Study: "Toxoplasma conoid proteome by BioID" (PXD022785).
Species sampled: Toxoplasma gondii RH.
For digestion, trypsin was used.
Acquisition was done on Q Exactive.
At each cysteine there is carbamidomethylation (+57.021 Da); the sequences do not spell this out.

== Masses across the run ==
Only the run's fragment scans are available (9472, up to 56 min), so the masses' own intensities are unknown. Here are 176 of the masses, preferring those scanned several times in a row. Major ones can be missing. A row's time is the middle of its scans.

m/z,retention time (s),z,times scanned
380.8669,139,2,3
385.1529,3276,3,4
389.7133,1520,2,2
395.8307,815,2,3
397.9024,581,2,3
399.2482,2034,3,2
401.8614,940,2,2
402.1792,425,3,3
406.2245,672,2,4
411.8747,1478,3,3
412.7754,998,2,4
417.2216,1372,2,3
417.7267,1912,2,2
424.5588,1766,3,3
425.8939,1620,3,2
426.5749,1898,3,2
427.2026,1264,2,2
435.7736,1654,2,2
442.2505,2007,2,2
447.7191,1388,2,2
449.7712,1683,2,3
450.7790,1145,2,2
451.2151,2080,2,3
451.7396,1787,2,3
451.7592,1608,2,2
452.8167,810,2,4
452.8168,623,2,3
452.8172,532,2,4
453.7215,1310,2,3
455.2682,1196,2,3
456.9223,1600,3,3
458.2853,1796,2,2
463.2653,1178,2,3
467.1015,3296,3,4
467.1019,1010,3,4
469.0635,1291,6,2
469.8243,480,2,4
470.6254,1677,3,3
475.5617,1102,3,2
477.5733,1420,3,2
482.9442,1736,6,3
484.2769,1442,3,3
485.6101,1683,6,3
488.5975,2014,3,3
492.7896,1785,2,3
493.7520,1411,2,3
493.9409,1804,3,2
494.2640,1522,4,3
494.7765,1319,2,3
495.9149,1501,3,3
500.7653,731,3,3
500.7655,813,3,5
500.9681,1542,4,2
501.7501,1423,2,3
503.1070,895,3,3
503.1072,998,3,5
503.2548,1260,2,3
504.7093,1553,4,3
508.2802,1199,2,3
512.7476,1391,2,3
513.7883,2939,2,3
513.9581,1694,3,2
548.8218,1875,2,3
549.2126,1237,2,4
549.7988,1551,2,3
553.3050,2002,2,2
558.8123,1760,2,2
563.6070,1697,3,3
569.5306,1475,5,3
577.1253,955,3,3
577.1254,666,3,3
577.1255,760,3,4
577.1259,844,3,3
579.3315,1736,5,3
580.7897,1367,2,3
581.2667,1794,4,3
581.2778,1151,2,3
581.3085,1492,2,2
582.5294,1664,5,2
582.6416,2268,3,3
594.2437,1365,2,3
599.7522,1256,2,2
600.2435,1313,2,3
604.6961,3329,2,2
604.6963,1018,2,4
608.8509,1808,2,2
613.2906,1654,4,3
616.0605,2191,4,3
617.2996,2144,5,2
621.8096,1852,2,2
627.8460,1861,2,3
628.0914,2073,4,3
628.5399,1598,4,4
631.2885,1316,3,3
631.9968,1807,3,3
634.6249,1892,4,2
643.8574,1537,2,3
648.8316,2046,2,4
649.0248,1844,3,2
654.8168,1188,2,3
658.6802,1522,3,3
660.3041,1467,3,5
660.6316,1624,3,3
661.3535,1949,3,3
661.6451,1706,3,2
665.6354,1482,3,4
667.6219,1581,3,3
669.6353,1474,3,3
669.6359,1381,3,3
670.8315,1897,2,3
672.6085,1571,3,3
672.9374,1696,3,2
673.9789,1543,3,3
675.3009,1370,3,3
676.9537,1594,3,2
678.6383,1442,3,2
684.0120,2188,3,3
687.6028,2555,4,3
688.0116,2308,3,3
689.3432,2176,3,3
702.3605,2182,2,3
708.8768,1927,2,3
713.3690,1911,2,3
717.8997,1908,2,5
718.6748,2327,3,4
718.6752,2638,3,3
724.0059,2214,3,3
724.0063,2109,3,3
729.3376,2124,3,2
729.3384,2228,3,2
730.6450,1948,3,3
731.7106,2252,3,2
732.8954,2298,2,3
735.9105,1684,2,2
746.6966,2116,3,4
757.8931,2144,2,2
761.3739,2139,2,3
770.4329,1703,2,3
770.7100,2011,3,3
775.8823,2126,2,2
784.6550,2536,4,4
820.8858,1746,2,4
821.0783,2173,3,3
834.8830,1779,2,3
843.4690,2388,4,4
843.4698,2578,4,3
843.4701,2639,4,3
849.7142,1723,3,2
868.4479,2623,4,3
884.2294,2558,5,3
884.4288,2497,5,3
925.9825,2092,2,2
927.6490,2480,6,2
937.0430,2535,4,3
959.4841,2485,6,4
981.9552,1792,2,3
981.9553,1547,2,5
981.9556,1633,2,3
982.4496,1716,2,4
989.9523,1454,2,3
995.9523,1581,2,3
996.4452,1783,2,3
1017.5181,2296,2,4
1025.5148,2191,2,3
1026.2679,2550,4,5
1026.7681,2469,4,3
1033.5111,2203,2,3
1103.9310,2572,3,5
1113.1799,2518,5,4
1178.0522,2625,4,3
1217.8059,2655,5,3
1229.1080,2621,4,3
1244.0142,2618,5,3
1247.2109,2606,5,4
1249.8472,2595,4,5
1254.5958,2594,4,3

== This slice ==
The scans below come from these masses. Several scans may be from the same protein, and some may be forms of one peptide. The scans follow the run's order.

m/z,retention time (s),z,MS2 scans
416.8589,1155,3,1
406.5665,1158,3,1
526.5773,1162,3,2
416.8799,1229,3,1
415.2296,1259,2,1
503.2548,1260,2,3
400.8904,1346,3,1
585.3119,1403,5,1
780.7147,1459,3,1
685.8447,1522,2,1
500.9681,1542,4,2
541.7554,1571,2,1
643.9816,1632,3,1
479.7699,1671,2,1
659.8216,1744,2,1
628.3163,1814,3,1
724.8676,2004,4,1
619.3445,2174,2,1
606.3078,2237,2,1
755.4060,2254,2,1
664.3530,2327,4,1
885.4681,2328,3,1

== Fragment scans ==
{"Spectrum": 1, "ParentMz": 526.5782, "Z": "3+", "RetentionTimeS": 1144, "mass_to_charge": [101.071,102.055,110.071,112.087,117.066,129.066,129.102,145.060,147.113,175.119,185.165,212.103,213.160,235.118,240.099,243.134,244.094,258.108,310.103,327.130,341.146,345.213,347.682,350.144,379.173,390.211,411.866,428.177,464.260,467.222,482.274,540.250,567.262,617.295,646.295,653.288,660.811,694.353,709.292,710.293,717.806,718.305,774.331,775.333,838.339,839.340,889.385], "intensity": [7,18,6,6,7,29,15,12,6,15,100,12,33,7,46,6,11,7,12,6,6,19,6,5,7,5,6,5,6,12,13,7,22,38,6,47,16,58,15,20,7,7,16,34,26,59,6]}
Peptide candidates:
1) EQSPGGEAQPDHPTK (prob. 0.99)
Matched peaks:
mz,ion
101.071,Q immonium
102.055,a1
110.071,H immonium
129.102,y1-H2O
147.113,y1
212.103,internal PGG
240.099,b2-H2O
244.094,internal GGE
258.108,b2
327.130,b3-H2O
341.146,internal QPD
345.213,y3
347.682,y6^2
350.144,internal PDH
411.866,y12^3
464.260,y4-H2O
482.274,y4
617.295,y12^2
660.811,y13^2
694.353,y6

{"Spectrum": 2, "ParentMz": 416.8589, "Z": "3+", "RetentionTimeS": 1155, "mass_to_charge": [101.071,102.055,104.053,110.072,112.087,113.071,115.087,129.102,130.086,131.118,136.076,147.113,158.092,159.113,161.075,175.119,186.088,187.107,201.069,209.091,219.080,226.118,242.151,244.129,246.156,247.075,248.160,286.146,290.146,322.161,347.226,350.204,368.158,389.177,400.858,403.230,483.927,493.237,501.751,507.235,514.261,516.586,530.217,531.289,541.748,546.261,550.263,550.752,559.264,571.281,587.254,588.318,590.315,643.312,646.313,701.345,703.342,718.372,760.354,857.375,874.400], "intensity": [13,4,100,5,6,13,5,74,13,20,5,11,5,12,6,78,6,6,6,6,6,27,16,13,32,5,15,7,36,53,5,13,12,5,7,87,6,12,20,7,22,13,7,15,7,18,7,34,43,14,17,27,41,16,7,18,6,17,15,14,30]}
Peptide candidates:
1) MDKNGDGQLDR (prob. 0.99)
Matched peaks:
mz,ion
101.071,Q immonium
104.053,M immonium
112.087,R-NH3 immonium
158.092,y1-NH3
175.119,y1
186.088,internal GQ
219.080,a2
242.151,internal QL
244.129,internal DK
247.075,b2
286.146,y5-NH3^2
290.146,y2
403.230,y3
493.237,y9-NH3^2
501.751,y9^2
514.261,y4-NH3
531.289,y4
550.263,y10-H2O^2
550.752,y10-NH3^2
559.264,y10^2
571.281,y5-NH3
703.342,y6
760.354,y7
857.375,y8-NH3
874.400,y8

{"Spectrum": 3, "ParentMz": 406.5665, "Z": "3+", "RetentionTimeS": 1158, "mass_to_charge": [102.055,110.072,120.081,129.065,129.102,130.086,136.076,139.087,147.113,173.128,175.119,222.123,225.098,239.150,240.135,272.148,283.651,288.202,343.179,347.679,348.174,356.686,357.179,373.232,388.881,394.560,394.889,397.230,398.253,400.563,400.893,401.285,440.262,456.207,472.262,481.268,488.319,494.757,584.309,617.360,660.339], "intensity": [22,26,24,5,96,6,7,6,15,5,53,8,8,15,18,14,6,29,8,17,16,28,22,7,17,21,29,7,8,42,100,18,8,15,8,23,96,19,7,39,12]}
Peptide candidates:
1) QKTDKESLLR (prob. 0.99)
Matched peaks:
mz,ion
102.055,E immonium
120.081,b2-H2O^2
175.119,y1
239.150,b2-H2O
240.135,b2-NH3
288.202,y2
356.686,b6-H2O^2
357.179,b6-NH3^2
373.232,y6^2
400.563,precursor-H2O^3
400.893,precursor-NH3^3
401.285,y3
456.207,b4-NH3
472.262,y8-H2O^2
481.268,y8^2
488.319,y4
584.309,b5-NH3
617.360,y5

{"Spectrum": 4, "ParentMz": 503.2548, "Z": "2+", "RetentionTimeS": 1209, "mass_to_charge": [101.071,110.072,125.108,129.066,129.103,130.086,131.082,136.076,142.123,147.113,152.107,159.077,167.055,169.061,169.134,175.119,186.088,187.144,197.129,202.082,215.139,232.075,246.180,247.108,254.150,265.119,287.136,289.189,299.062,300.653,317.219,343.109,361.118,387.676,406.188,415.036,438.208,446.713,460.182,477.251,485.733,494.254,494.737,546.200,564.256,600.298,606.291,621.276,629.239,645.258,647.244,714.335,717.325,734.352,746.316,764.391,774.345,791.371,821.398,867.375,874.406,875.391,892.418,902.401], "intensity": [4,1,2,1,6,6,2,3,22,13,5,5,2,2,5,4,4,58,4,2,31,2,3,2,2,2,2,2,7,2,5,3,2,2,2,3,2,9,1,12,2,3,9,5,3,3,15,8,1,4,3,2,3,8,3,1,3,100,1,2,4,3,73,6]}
Peptide candidates:
1) ITGQECAVK (prob. 0.99)
Matched peaks:
mz,ion
101.071,Q immonium
129.103,y1-H2O
130.086,y1-NH3
131.082,internal TG-CO
147.113,y1
159.077,internal TG
186.088,internal GQ
187.144,a2
197.129,b2-H2O
215.139,b2
232.075,internal CA
246.180,y2
254.150,b3-H2O
287.136,internal TGQ
317.219,y3
343.109,internal ECA-H2O
361.118,internal ECA
387.676,y7-NH3^2
446.713,y8^2
460.182,internal ECAV
477.251,y4
494.254,precursor-H2O^2
494.737,precursor-NH3^2
606.291,y5
717.325,y6-NH3
734.352,y6
774.345,y7-NH3
791.371,y7
874.406,y8-H2O
875.391,y8-NH3
892.418,y8

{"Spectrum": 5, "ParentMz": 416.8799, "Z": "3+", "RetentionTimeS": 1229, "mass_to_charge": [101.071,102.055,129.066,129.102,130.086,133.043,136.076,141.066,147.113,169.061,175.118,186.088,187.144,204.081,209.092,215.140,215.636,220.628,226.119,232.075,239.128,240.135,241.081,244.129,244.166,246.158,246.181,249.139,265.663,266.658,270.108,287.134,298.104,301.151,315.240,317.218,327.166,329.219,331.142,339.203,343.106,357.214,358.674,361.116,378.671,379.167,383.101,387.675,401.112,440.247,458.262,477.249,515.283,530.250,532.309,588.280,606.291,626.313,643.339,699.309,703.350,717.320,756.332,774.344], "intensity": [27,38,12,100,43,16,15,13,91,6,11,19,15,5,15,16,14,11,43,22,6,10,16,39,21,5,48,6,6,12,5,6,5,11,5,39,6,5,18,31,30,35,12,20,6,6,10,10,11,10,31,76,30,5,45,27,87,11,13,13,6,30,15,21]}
Against scan 4, this peptide measures about 243.12 Da heavier. Recurring here: that scan's y1, y2, y3, y4 and y5. Moved by the same mass: that scan's b2 to 458.262 (b4 here).
Peptide candidates:
1) DKITGQECAVK (prob. 0.99)
Matched peaks:
mz,ion
101.071,Q immonium
102.055,E immonium
129.102,y1-H2O
130.086,y1-NH3
133.043,C(cam) immonium
147.113,y1
186.088,internal GQ
187.144,internal IT-CO
204.081,internal CA-CO
215.140,internal IT
220.628,b4-H2O^2
226.119,b2-H2O
232.075,internal CA
239.128,y4^2
244.129,b2
246.181,y2
249.139,b5-H2O^2
287.134,internal TGQ
317.218,y3
329.219,a3
331.142,internal CAV
339.203,b3-H2O
343.106,internal ECA-H2O
357.214,b3
358.674,y6-H2O^2
361.116,internal ECA
387.675,y7-NH3^2
440.247,b4-H2O
458.262,b4
477.249,y4
515.283,b5
588.280,y5-H2O
606.291,y5
626.313,b6-NH3
643.339,b6
717.320,y6-NH3
774.344,y7-NH3

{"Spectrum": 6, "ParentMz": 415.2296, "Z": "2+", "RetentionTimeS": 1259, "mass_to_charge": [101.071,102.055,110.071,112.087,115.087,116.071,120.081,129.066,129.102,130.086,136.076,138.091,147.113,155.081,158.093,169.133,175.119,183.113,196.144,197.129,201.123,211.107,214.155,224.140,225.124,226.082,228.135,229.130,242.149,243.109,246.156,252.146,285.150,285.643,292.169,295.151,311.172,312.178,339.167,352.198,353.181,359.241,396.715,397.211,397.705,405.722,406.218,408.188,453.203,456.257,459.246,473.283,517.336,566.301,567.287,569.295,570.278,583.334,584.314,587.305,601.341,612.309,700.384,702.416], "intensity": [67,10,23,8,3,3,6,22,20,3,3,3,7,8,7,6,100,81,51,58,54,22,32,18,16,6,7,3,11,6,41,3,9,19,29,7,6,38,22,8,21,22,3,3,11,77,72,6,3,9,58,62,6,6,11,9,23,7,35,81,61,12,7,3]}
Peptide candidates:
1) EVQNLAR (prob. 0.99)
Matched peaks:
mz,ion
101.071,Q immonium
102.055,a1
112.087,R-NH3 immonium
158.093,y1-NH3
175.119,y1
201.123,a2
211.107,b2-H2O
229.130,y2-NH3
246.156,y2
339.167,b3-H2O
359.241,y3
456.257,y4-NH3
473.283,y4
601.341,y5

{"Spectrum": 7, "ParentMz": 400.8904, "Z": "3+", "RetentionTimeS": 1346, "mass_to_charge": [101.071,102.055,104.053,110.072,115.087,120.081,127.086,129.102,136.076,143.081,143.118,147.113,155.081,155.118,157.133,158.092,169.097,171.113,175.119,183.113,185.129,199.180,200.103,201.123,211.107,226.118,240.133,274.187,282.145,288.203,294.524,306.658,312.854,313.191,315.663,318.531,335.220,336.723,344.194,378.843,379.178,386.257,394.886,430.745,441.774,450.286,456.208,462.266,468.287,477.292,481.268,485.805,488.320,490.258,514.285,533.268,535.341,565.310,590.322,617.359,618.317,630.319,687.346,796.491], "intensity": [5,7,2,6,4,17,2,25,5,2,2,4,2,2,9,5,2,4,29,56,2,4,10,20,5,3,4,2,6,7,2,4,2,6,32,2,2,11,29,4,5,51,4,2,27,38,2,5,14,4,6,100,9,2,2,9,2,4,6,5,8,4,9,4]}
Against scan 3, the neutral mass is about 17.03 Da lighter. Recurring here: scan 3's y1, y2, y4, y5 and y8^2.
Peptide candidates:
1) (pyro)-QKTDKESLLR (prob. 0.90)
Matched peaks:
mz,ion
101.071,Q immonium
102.055,E immonium
158.092,y1-NH3
175.119,y1
240.133,b2
288.203,y2
313.191,a3
394.886,precursor-H2O^3
430.745,y7^2
456.208,b4
481.268,y8^2
488.320,y4
617.359,y5

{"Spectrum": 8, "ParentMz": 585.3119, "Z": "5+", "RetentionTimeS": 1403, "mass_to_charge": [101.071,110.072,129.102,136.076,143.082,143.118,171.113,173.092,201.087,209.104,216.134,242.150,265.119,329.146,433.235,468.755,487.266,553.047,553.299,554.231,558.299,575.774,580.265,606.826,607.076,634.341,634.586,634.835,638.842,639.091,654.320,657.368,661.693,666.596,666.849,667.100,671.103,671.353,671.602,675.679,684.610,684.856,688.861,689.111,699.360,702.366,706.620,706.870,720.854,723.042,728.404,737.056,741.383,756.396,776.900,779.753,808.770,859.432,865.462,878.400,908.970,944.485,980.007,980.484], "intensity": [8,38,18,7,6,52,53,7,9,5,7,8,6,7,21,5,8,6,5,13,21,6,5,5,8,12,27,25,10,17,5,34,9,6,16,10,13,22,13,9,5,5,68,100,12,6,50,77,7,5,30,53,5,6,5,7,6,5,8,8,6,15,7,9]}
Peptide candidates:
1) VAAEQSKPEGPQGARPGGVAVAHAVASQPR (prob. 0.99)
Matched peaks:
mz,ion
101.071,Q immonium
110.072,H immonium
143.118,a2
171.113,b2
242.150,b3
329.146,internal AEQ
433.235,y8^2
468.755,y9^2
487.266,y4
558.299,y5
657.368,y6
661.693,y21^3
728.404,y7
737.056,y23^3
779.753,y24^3
808.770,y25^3
859.432,b18^2
865.462,y8
908.970,b19^2
944.485,b20^2

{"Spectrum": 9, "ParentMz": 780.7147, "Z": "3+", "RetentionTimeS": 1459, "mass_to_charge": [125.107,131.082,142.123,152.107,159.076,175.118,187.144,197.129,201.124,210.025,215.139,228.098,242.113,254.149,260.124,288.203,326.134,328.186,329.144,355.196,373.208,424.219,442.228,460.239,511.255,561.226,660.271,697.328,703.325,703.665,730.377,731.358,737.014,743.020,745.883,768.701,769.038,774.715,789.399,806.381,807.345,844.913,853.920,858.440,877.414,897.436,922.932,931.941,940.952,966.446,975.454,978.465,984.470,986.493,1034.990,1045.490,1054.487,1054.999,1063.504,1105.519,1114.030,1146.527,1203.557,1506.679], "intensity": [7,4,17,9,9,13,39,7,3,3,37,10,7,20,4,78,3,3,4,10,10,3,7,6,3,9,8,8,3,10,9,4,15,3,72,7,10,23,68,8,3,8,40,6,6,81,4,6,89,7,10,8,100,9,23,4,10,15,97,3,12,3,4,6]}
Peptide candidates: no confident match

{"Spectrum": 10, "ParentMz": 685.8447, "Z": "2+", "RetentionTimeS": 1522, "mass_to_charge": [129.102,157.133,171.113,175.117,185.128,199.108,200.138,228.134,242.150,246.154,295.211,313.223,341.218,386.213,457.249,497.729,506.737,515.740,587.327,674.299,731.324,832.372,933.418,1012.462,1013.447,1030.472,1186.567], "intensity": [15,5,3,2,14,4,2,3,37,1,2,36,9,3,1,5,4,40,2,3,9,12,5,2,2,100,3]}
Peptide candidates:
1) LAGVPTTGGCAPNR (prob. 0.99)
Matched peaks:
mz,ion
157.133,a2
171.113,internal PT-CO
175.117,y1
185.128,b2
199.108,internal PT
228.134,internal AGV
242.150,b3
313.223,a4
341.218,b4
386.213,y3
457.249,y4
506.737,y10-H2O^2
515.740,y10^2
674.299,y6
731.324,y7
832.372,y8
933.418,y9
1012.462,y10-H2O
1013.447,y10-NH3
1030.472,y10
1186.567,y12

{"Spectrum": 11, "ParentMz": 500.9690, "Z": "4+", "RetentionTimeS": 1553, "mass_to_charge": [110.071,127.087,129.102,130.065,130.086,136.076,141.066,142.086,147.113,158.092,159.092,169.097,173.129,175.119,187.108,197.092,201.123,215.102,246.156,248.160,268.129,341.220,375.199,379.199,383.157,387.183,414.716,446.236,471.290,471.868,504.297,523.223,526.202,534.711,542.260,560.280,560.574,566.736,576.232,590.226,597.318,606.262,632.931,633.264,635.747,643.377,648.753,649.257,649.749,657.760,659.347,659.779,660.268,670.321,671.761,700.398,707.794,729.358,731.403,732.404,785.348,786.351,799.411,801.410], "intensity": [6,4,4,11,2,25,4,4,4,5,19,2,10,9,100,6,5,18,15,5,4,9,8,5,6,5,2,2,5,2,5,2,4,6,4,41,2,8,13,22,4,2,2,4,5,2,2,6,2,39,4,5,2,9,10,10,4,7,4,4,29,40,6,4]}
Peptide candidates: not identified

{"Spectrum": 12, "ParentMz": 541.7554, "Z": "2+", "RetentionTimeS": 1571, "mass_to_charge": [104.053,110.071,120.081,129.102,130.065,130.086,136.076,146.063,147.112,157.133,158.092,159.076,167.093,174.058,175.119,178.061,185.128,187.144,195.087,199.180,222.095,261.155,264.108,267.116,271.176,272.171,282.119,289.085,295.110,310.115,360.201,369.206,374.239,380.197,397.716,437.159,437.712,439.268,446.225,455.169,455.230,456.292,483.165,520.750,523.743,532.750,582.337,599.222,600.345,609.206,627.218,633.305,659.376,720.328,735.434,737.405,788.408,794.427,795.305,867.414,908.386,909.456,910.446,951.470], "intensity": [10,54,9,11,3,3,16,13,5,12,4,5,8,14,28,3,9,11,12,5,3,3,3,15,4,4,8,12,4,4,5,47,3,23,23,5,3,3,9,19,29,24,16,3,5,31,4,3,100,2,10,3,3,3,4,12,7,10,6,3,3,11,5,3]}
Peptide candidates:
1) (ac)-MDGHGSPALR (prob. 0.99)
Matched peaks:
mz,ion
104.053,M immonium
110.071,H immonium
146.063,a1
157.133,internal AL-CO
158.092,y1-NH3
167.093,internal GH-CO
174.058,b1
175.119,y1
185.128,internal AL
195.087,internal GH
264.108,internal HGS-H2O
271.176,y2-NH3
282.119,internal HGS
289.085,b2
310.115,internal DGH
360.201,y7-H2O^2
369.206,y7^2
397.716,y8^2
439.268,y4-NH3
446.225,y9-H2O^2
455.169,a4
455.230,y9^2
456.292,y4
483.165,b4
532.750,precursor-H2O^2
582.337,y6-H2O
599.222,a6
600.345,y6
609.206,b6-H2O
627.218,b6
737.405,y7
794.427,y8
795.305,b8
908.386,b9
909.456,y9

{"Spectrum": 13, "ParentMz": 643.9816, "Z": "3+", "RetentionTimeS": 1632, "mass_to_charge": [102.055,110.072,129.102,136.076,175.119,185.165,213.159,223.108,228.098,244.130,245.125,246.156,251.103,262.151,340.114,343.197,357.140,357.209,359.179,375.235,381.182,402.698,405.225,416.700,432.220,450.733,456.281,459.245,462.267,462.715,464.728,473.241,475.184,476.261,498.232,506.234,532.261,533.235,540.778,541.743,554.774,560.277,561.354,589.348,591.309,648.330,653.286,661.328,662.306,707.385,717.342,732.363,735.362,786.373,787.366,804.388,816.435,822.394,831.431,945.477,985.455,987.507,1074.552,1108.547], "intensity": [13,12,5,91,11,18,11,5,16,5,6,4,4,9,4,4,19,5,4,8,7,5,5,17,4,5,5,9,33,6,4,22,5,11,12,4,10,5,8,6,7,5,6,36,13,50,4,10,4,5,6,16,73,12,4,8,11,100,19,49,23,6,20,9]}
Peptide candidates:
1) GPLHALP(ox)NEYSSGESLSR (prob. 0.75)
Matched peaks:
mz,ion
102.055,E immonium
110.072,H immonium
136.076,Y immonium
175.119,y1
223.108,internal YS-CO
228.098,internal P(ox)N
245.125,y2-NH3
251.103,internal YS
262.151,y2
357.140,internal P(ox)NE
359.179,y7-H2O^2
375.235,y3
402.698,y8-H2O^2
405.225,b4
462.267,y4
464.728,b9-NH3^2
473.241,b9^2
476.261,b5
554.774,b10^2
561.354,a6
589.348,b6
591.309,y5
648.330,y6
735.362,y7
804.388,y8-H2O
816.435,b8
822.394,y8
945.477,b9
985.455,y9
1108.547,b10

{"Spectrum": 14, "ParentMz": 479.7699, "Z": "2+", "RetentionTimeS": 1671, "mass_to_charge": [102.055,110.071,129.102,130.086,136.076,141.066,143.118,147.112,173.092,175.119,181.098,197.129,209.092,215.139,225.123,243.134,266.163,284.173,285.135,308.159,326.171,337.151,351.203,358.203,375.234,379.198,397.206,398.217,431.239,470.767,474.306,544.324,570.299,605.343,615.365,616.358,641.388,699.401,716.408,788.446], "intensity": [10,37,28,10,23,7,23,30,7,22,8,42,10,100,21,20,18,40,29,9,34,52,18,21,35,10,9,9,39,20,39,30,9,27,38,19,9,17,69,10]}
Peptide candidates:
1) ELTAIFHK (prob. 0.99)
Matched peaks:
mz,ion
102.055,a1
110.071,H immonium
129.102,y1-H2O
130.086,y1-NH3
147.112,y1
173.092,internal TA
215.139,a2
225.123,b2-H2O
243.134,b2
266.163,y2-H2O
284.173,y2
285.135,internal FH
326.171,b3-H2O
397.206,b4-H2O
398.217,internal IFH
431.239,y3
470.767,precursor-H2O^2
544.324,y4
615.365,y5
716.408,y6

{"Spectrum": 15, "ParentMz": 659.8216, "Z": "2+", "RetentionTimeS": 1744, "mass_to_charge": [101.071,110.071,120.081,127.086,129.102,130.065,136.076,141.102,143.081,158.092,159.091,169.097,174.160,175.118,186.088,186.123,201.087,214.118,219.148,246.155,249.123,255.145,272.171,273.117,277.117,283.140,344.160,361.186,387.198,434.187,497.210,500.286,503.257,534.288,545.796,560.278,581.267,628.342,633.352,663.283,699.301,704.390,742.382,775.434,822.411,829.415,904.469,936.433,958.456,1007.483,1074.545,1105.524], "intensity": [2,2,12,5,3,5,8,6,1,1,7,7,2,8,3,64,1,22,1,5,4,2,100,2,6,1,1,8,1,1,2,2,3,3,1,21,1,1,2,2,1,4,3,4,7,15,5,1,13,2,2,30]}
Peptide candidates:
1) NVFESNQIDPR (prob. 0.99)
Matched peaks:
mz,ion
101.071,Q immonium
120.081,F immonium
158.092,y1-NH3
175.118,y1
186.123,a2
214.118,b2
249.123,internal FE-CO
255.145,y2-NH3
272.171,y2
277.117,internal FE
344.160,b3-NH3
361.186,b3
387.198,y3
500.286,y4
628.342,y5
742.382,y6
829.415,y7
958.456,y8
1105.524,y9

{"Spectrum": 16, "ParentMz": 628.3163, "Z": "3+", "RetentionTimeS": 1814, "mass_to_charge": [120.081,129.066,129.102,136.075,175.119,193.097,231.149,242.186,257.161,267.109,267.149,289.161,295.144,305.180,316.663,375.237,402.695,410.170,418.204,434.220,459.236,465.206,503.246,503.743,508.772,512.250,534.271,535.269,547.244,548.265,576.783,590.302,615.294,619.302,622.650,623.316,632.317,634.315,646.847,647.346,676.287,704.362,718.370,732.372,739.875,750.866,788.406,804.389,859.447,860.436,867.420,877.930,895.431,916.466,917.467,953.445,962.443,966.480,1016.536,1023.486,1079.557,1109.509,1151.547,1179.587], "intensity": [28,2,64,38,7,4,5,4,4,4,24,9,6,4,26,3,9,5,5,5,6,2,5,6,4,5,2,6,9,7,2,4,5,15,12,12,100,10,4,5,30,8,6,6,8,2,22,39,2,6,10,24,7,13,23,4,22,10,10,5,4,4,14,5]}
Peptide candidates:
1) TPHEPLGYAGAGVPCLSR as its M+1 isotope (prob. 0.99)
Matched peaks:
mz,ion
136.075,Y immonium
175.119,y1
316.663,y5^2
375.237,y3
465.206,b4
503.246,b10-H2O^2
503.743,b10-H2O^2 isotope
512.250,b10^2
535.269,y4
615.294,y5-NH3
632.317,y5
732.372,b7
788.406,y7
859.447,y8
895.431,b8
916.466,y9
966.480,b9
1023.486,b10
1151.547,b12
Likely co-fragmented peptide: KFEADLYVLKEEEGGR (3+), giving y3 289.161, y4 418.204, y5 547.244, y6 676.287, b6 704.362, y7 804.389, b7 867.420, y8 917.467, y9 1016.536

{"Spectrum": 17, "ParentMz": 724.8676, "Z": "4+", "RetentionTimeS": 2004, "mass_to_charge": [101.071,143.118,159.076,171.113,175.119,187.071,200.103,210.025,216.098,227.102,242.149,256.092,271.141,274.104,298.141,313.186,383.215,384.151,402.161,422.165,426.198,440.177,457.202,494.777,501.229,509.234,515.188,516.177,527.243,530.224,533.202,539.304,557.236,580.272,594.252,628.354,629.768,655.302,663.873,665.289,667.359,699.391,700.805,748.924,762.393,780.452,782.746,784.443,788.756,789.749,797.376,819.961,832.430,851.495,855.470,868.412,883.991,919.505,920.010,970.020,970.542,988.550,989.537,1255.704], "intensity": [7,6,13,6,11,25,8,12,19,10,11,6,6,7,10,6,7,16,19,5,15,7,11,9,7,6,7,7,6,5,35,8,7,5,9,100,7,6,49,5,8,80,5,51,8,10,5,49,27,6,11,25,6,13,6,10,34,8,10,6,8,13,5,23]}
Peptide candidates:
1) DASQMPEAQTAGAAAVAAPGLHALQGVAHR (prob. 0.99)
Matched peaks:
mz,ion
101.071,Q immonium
143.118,internal AV-CO
159.076,a2
171.113,internal AV
175.119,y1
187.071,b2
200.103,internal AQ
216.098,internal SQ
227.102,internal PE
242.149,internal LQ
256.092,b3-H2O
271.141,internal AGAA
274.104,b3
298.141,internal PEA
313.186,internal ALQ
383.215,y3
384.151,b4-H2O
402.161,b4
426.198,internal PEAQ
494.777,y9^2
515.188,b5-H2O
516.177,b5-NH3
527.243,internal PEAQT
533.202,b5
539.304,y5
628.354,y12^2
663.873,y13^2
667.359,y6
699.391,y14^2
748.924,y15^2
780.452,y7
784.443,y16^2
788.756,y25^3
819.961,y17^2
832.430,y26^3
883.991,y19^2
919.505,y20^2
920.010,y20^2 isotope
988.550,y9
1255.704,y12

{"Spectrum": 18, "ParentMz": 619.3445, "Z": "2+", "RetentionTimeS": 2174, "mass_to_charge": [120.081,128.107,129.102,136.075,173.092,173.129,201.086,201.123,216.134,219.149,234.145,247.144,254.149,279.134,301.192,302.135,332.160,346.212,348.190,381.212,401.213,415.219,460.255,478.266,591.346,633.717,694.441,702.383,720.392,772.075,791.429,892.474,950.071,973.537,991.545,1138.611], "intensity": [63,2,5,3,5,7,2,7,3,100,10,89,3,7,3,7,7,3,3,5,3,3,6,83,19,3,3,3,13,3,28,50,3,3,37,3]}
Peptide candidates:
1) VFVTAELPFSK (prob. 0.99)
Matched peaks:
mz,ion
120.081,F immonium
129.102,y1-H2O
173.092,internal TA
173.129,internal VT-CO
201.086,internal AE
201.123,internal VT
216.134,y2-H2O
219.149,a2
234.145,y2
247.144,b2
302.135,internal TAE
332.160,internal PFS
346.212,b3
348.190,internal FVT
381.212,y3
415.219,internal TAEL
460.255,y4-H2O
478.266,y4
591.346,y5
702.383,y6-H2O
720.392,y6
791.429,y7
892.474,y8
973.537,y9-H2O
991.545,y9
1138.611,y10

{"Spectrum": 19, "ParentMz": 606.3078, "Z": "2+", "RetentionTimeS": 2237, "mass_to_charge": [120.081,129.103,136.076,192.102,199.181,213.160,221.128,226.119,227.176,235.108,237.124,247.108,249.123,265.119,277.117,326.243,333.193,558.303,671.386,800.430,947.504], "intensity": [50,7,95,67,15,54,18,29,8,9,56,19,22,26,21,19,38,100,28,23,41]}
Peptide candidates:
1) YTFELPQWK (prob. 0.99)
Matched peaks:
mz,ion
120.081,F immonium
129.103,y1-H2O
136.076,Y immonium
221.128,internal TF-CO
226.119,internal PQ
237.124,a2
247.108,b2-H2O
249.123,internal TF
265.119,b2
277.117,internal FE
333.193,y2
558.303,y4
671.386,y5
800.430,y6
947.504,y7

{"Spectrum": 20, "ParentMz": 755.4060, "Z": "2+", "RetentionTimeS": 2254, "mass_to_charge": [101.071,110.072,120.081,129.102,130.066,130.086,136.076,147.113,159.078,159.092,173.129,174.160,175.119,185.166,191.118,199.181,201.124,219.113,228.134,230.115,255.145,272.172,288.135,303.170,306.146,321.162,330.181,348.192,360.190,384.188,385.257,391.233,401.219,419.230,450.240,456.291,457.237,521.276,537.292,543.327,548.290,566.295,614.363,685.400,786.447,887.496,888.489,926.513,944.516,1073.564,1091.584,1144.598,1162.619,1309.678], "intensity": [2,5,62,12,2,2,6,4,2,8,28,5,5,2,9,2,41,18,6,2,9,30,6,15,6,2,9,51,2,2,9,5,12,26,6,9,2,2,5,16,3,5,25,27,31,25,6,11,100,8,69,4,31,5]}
Peptide candidates:
1) SLFAFGTTAASALPR (prob. 0.99)
Matched peaks:
mz,ion
120.081,F immonium
159.078,internal GT
173.129,a2
175.119,y1
191.118,internal FA-CO
201.124,b2
219.113,internal FA
230.115,internal AAS
255.145,y2-NH3
272.172,y2
288.135,internal FGT-H2O
306.146,internal FGT
330.181,b3-H2O
348.192,b3
385.257,y3
391.233,a4
401.219,b4-H2O
419.230,b4
456.291,y4
537.292,y11-H2O^2
543.327,y5
548.290,b5-H2O
566.295,b5
614.363,y6
685.400,y7
786.447,y8
887.496,y9
926.513,y10-H2O
944.516,y10
1073.564,y11-H2O
1091.584,y11
1162.619,y12
1309.678,y13

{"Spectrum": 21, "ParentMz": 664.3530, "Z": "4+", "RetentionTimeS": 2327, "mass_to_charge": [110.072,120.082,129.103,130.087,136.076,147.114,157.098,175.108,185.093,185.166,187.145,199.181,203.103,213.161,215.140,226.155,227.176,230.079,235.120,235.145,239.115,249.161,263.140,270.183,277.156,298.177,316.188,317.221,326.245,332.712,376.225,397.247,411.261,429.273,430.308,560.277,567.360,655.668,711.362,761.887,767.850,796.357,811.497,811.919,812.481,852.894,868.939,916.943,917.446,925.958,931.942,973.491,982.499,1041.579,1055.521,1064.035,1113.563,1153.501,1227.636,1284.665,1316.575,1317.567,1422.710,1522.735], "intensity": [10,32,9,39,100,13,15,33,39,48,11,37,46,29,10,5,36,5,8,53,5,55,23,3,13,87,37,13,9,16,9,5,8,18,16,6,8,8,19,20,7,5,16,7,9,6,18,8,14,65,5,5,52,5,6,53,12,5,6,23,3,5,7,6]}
Peptide candidates:
1) TTILVYLNDVTHGGETEFPHLGLK (prob. 0.99)
Matched peaks:
mz,ion
110.072,H immonium
120.082,F immonium
129.103,y1-H2O
130.087,y1-NH3
136.076,Y immonium
147.114,y1
175.108,a2
185.093,b2-H2O
185.166,internal LV-CO
187.145,internal TI-CO
199.181,internal IL-CO
203.103,b2
213.161,internal LV
215.140,internal TI
227.176,internal IL
230.079,internal ND
235.120,internal PH
235.145,internal VY-CO
239.115,internal TH
249.161,internal YL-CO
263.140,internal VY
277.156,internal YL
298.177,b3-H2O
316.188,b3
317.221,y3
326.245,internal ILV
332.712,y6^2
376.225,internal LVY
411.261,b4-H2O
429.273,b4
430.308,y4
567.360,y5
711.362,y13^2
761.887,y14^2
811.497,y7
868.939,y16^2
916.943,y17-H2O^2
917.446,y17-NH3^2
925.958,y17^2
973.491,y18-H2O^2
982.499,y18^2
1041.579,y9
1055.521,y19-NH3^2
1064.035,y19^2
1113.563,y20^2
1227.636,y11
1284.665,y12

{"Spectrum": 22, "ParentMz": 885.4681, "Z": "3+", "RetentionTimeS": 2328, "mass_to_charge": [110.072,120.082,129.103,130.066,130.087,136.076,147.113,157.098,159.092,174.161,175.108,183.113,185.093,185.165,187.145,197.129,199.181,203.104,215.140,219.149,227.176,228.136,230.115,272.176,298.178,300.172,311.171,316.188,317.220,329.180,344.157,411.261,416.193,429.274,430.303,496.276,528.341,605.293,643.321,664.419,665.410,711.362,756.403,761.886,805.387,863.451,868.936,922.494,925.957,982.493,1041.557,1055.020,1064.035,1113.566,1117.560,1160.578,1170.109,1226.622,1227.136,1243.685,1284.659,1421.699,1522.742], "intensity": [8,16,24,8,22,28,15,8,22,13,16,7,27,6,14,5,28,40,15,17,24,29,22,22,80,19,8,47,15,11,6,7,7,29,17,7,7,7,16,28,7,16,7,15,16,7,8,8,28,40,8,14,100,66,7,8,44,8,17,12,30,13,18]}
The same neutral mass as scan 21, at another charge and at about the same time. Recurring here: scan 21's y12, y13^2, y14^2, y16^2, y17^2, y18^2, y19^2 and y20^2.
Peptide candidates:
1) TTILVYLNDVTHGGETEFPHLGLK (prob. 0.99)
Matched peaks:
mz,ion
110.072,H immonium
120.082,F immonium
129.103,y1-H2O
130.087,y1-NH3
136.076,Y immonium
147.113,y1
175.108,a2
185.093,b2-H2O
187.145,internal TI-CO
197.129,internal TI-H2O
199.181,internal IL-CO
203.104,b2
215.140,internal TI
227.176,internal IL
228.136,internal LN
298.178,b3-H2O
316.188,b3
317.220,y3
411.261,b4-H2O
429.274,b4
430.303,y4
528.341,b5
664.419,y6
711.362,y13^2
761.886,y14^2
868.936,y16^2
925.957,y17^2
982.493,y18^2
1055.020,y19-H2O^2
1064.035,y19^2
1113.566,y20^2
1160.578,b21-H2O^2
1170.109,y21^2
1284.659,y12
1421.699,y13

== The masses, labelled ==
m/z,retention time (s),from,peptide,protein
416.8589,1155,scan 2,MDKNGDGQLDR,non-specific serine/threonine protein kinase (A0A125YH31)
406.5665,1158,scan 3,QKTDKESLLR,non-specific serine/threonine protein kinase (A0A125YH31)
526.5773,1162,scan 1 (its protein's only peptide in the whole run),EQSPGGEAQPDHPTK,MIC1 (rests on one peptide)
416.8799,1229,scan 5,DKITGQECAVK,non-specific serine/threonine protein kinase (A0A125YH31)
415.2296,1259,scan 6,EVQNLAR,RNA helicase (B9PVZ6)
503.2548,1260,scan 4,ITGQECAVK,non-specific serine/threonine protein kinase (A0A125YH31)
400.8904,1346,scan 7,(pyro)-QKTDKESLLR,non-specific serine/threonine protein kinase (A0A125YH31)
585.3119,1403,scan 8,VAAEQSKPEGPQGARPGGVAVAHAVASQPR,2OG-Fe(II) oxygenase family protein (V4ZFB1)
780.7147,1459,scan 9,unknown,-
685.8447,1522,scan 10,LAGVPTTGGCAPNR,2OG-Fe(II) oxygenase family protein (V4ZFB1)
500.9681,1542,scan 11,unknown,-
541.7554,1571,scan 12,(ac)-MDGHGSPALR,2OG-Fe(II) oxygenase family protein (V4ZFB1)
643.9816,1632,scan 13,GPLHALP(ox)NEYSSGESLSR (uncertain),"2OG-Fe(II) oxygenase family protein (V4ZFB1), if the peptide is right"
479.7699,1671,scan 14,ELTAIFHK,non-specific serine/threonine protein kinase (A0A125YH31)
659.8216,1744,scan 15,NVFESNQIDPR,2OG-Fe(II) oxygenase family protein (V4ZFB1)
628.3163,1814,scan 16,TPHEPLGYAGAGVPCLSR as its M+1 isotope,2OG-Fe(II) oxygenase family protein (V4ZFB1)
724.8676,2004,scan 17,DASQMPEAQTAGAAAVAAPGLHALQGVAHR,2OG-Fe(II) oxygenase family protein (V4ZFB1)
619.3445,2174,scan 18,VFVTAELPFSK,Large ribosomal subunit protein eL22 (B9PNF3)
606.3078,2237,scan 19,YTFELPQWK,non-specific serine/threonine protein kinase (A0A125YH31)
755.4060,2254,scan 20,SLFAFGTTAASALPR,2OG-Fe(II) oxygenase family protein (V4ZFB1)
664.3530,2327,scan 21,TTILVYLNDVTHGGETEFPHLGLK,2OG-Fe(II) oxygenase family protein (V4ZFB1)
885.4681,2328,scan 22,TTILVYLNDVTHGGETEFPHLGLK,2OG-Fe(II) oxygenase family protein (V4ZFB1)

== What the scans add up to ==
- Scans 2, 3, 4, 5, 7, 14 and 19: 6 peptides of non-specific serine/threonine protein kinase (TGVEG_301440, A0A125YH31). These scans cover residues 70-80, 89-98, 342-350 and 434-452 of its 582 residues.
- Scans 8, 10, 12, 15, 16, 17, 20, 21 and 22: 8 peptides of 2OG-Fe(II) oxygenase family protein (BN1205_084230, V4ZFB1). These scans cover residues 1-10, 159-173, 205-222, 346-375, 381-410, 591-614, 627-637 and 793-806 of its 967 residues. Scan 13 may belong here too.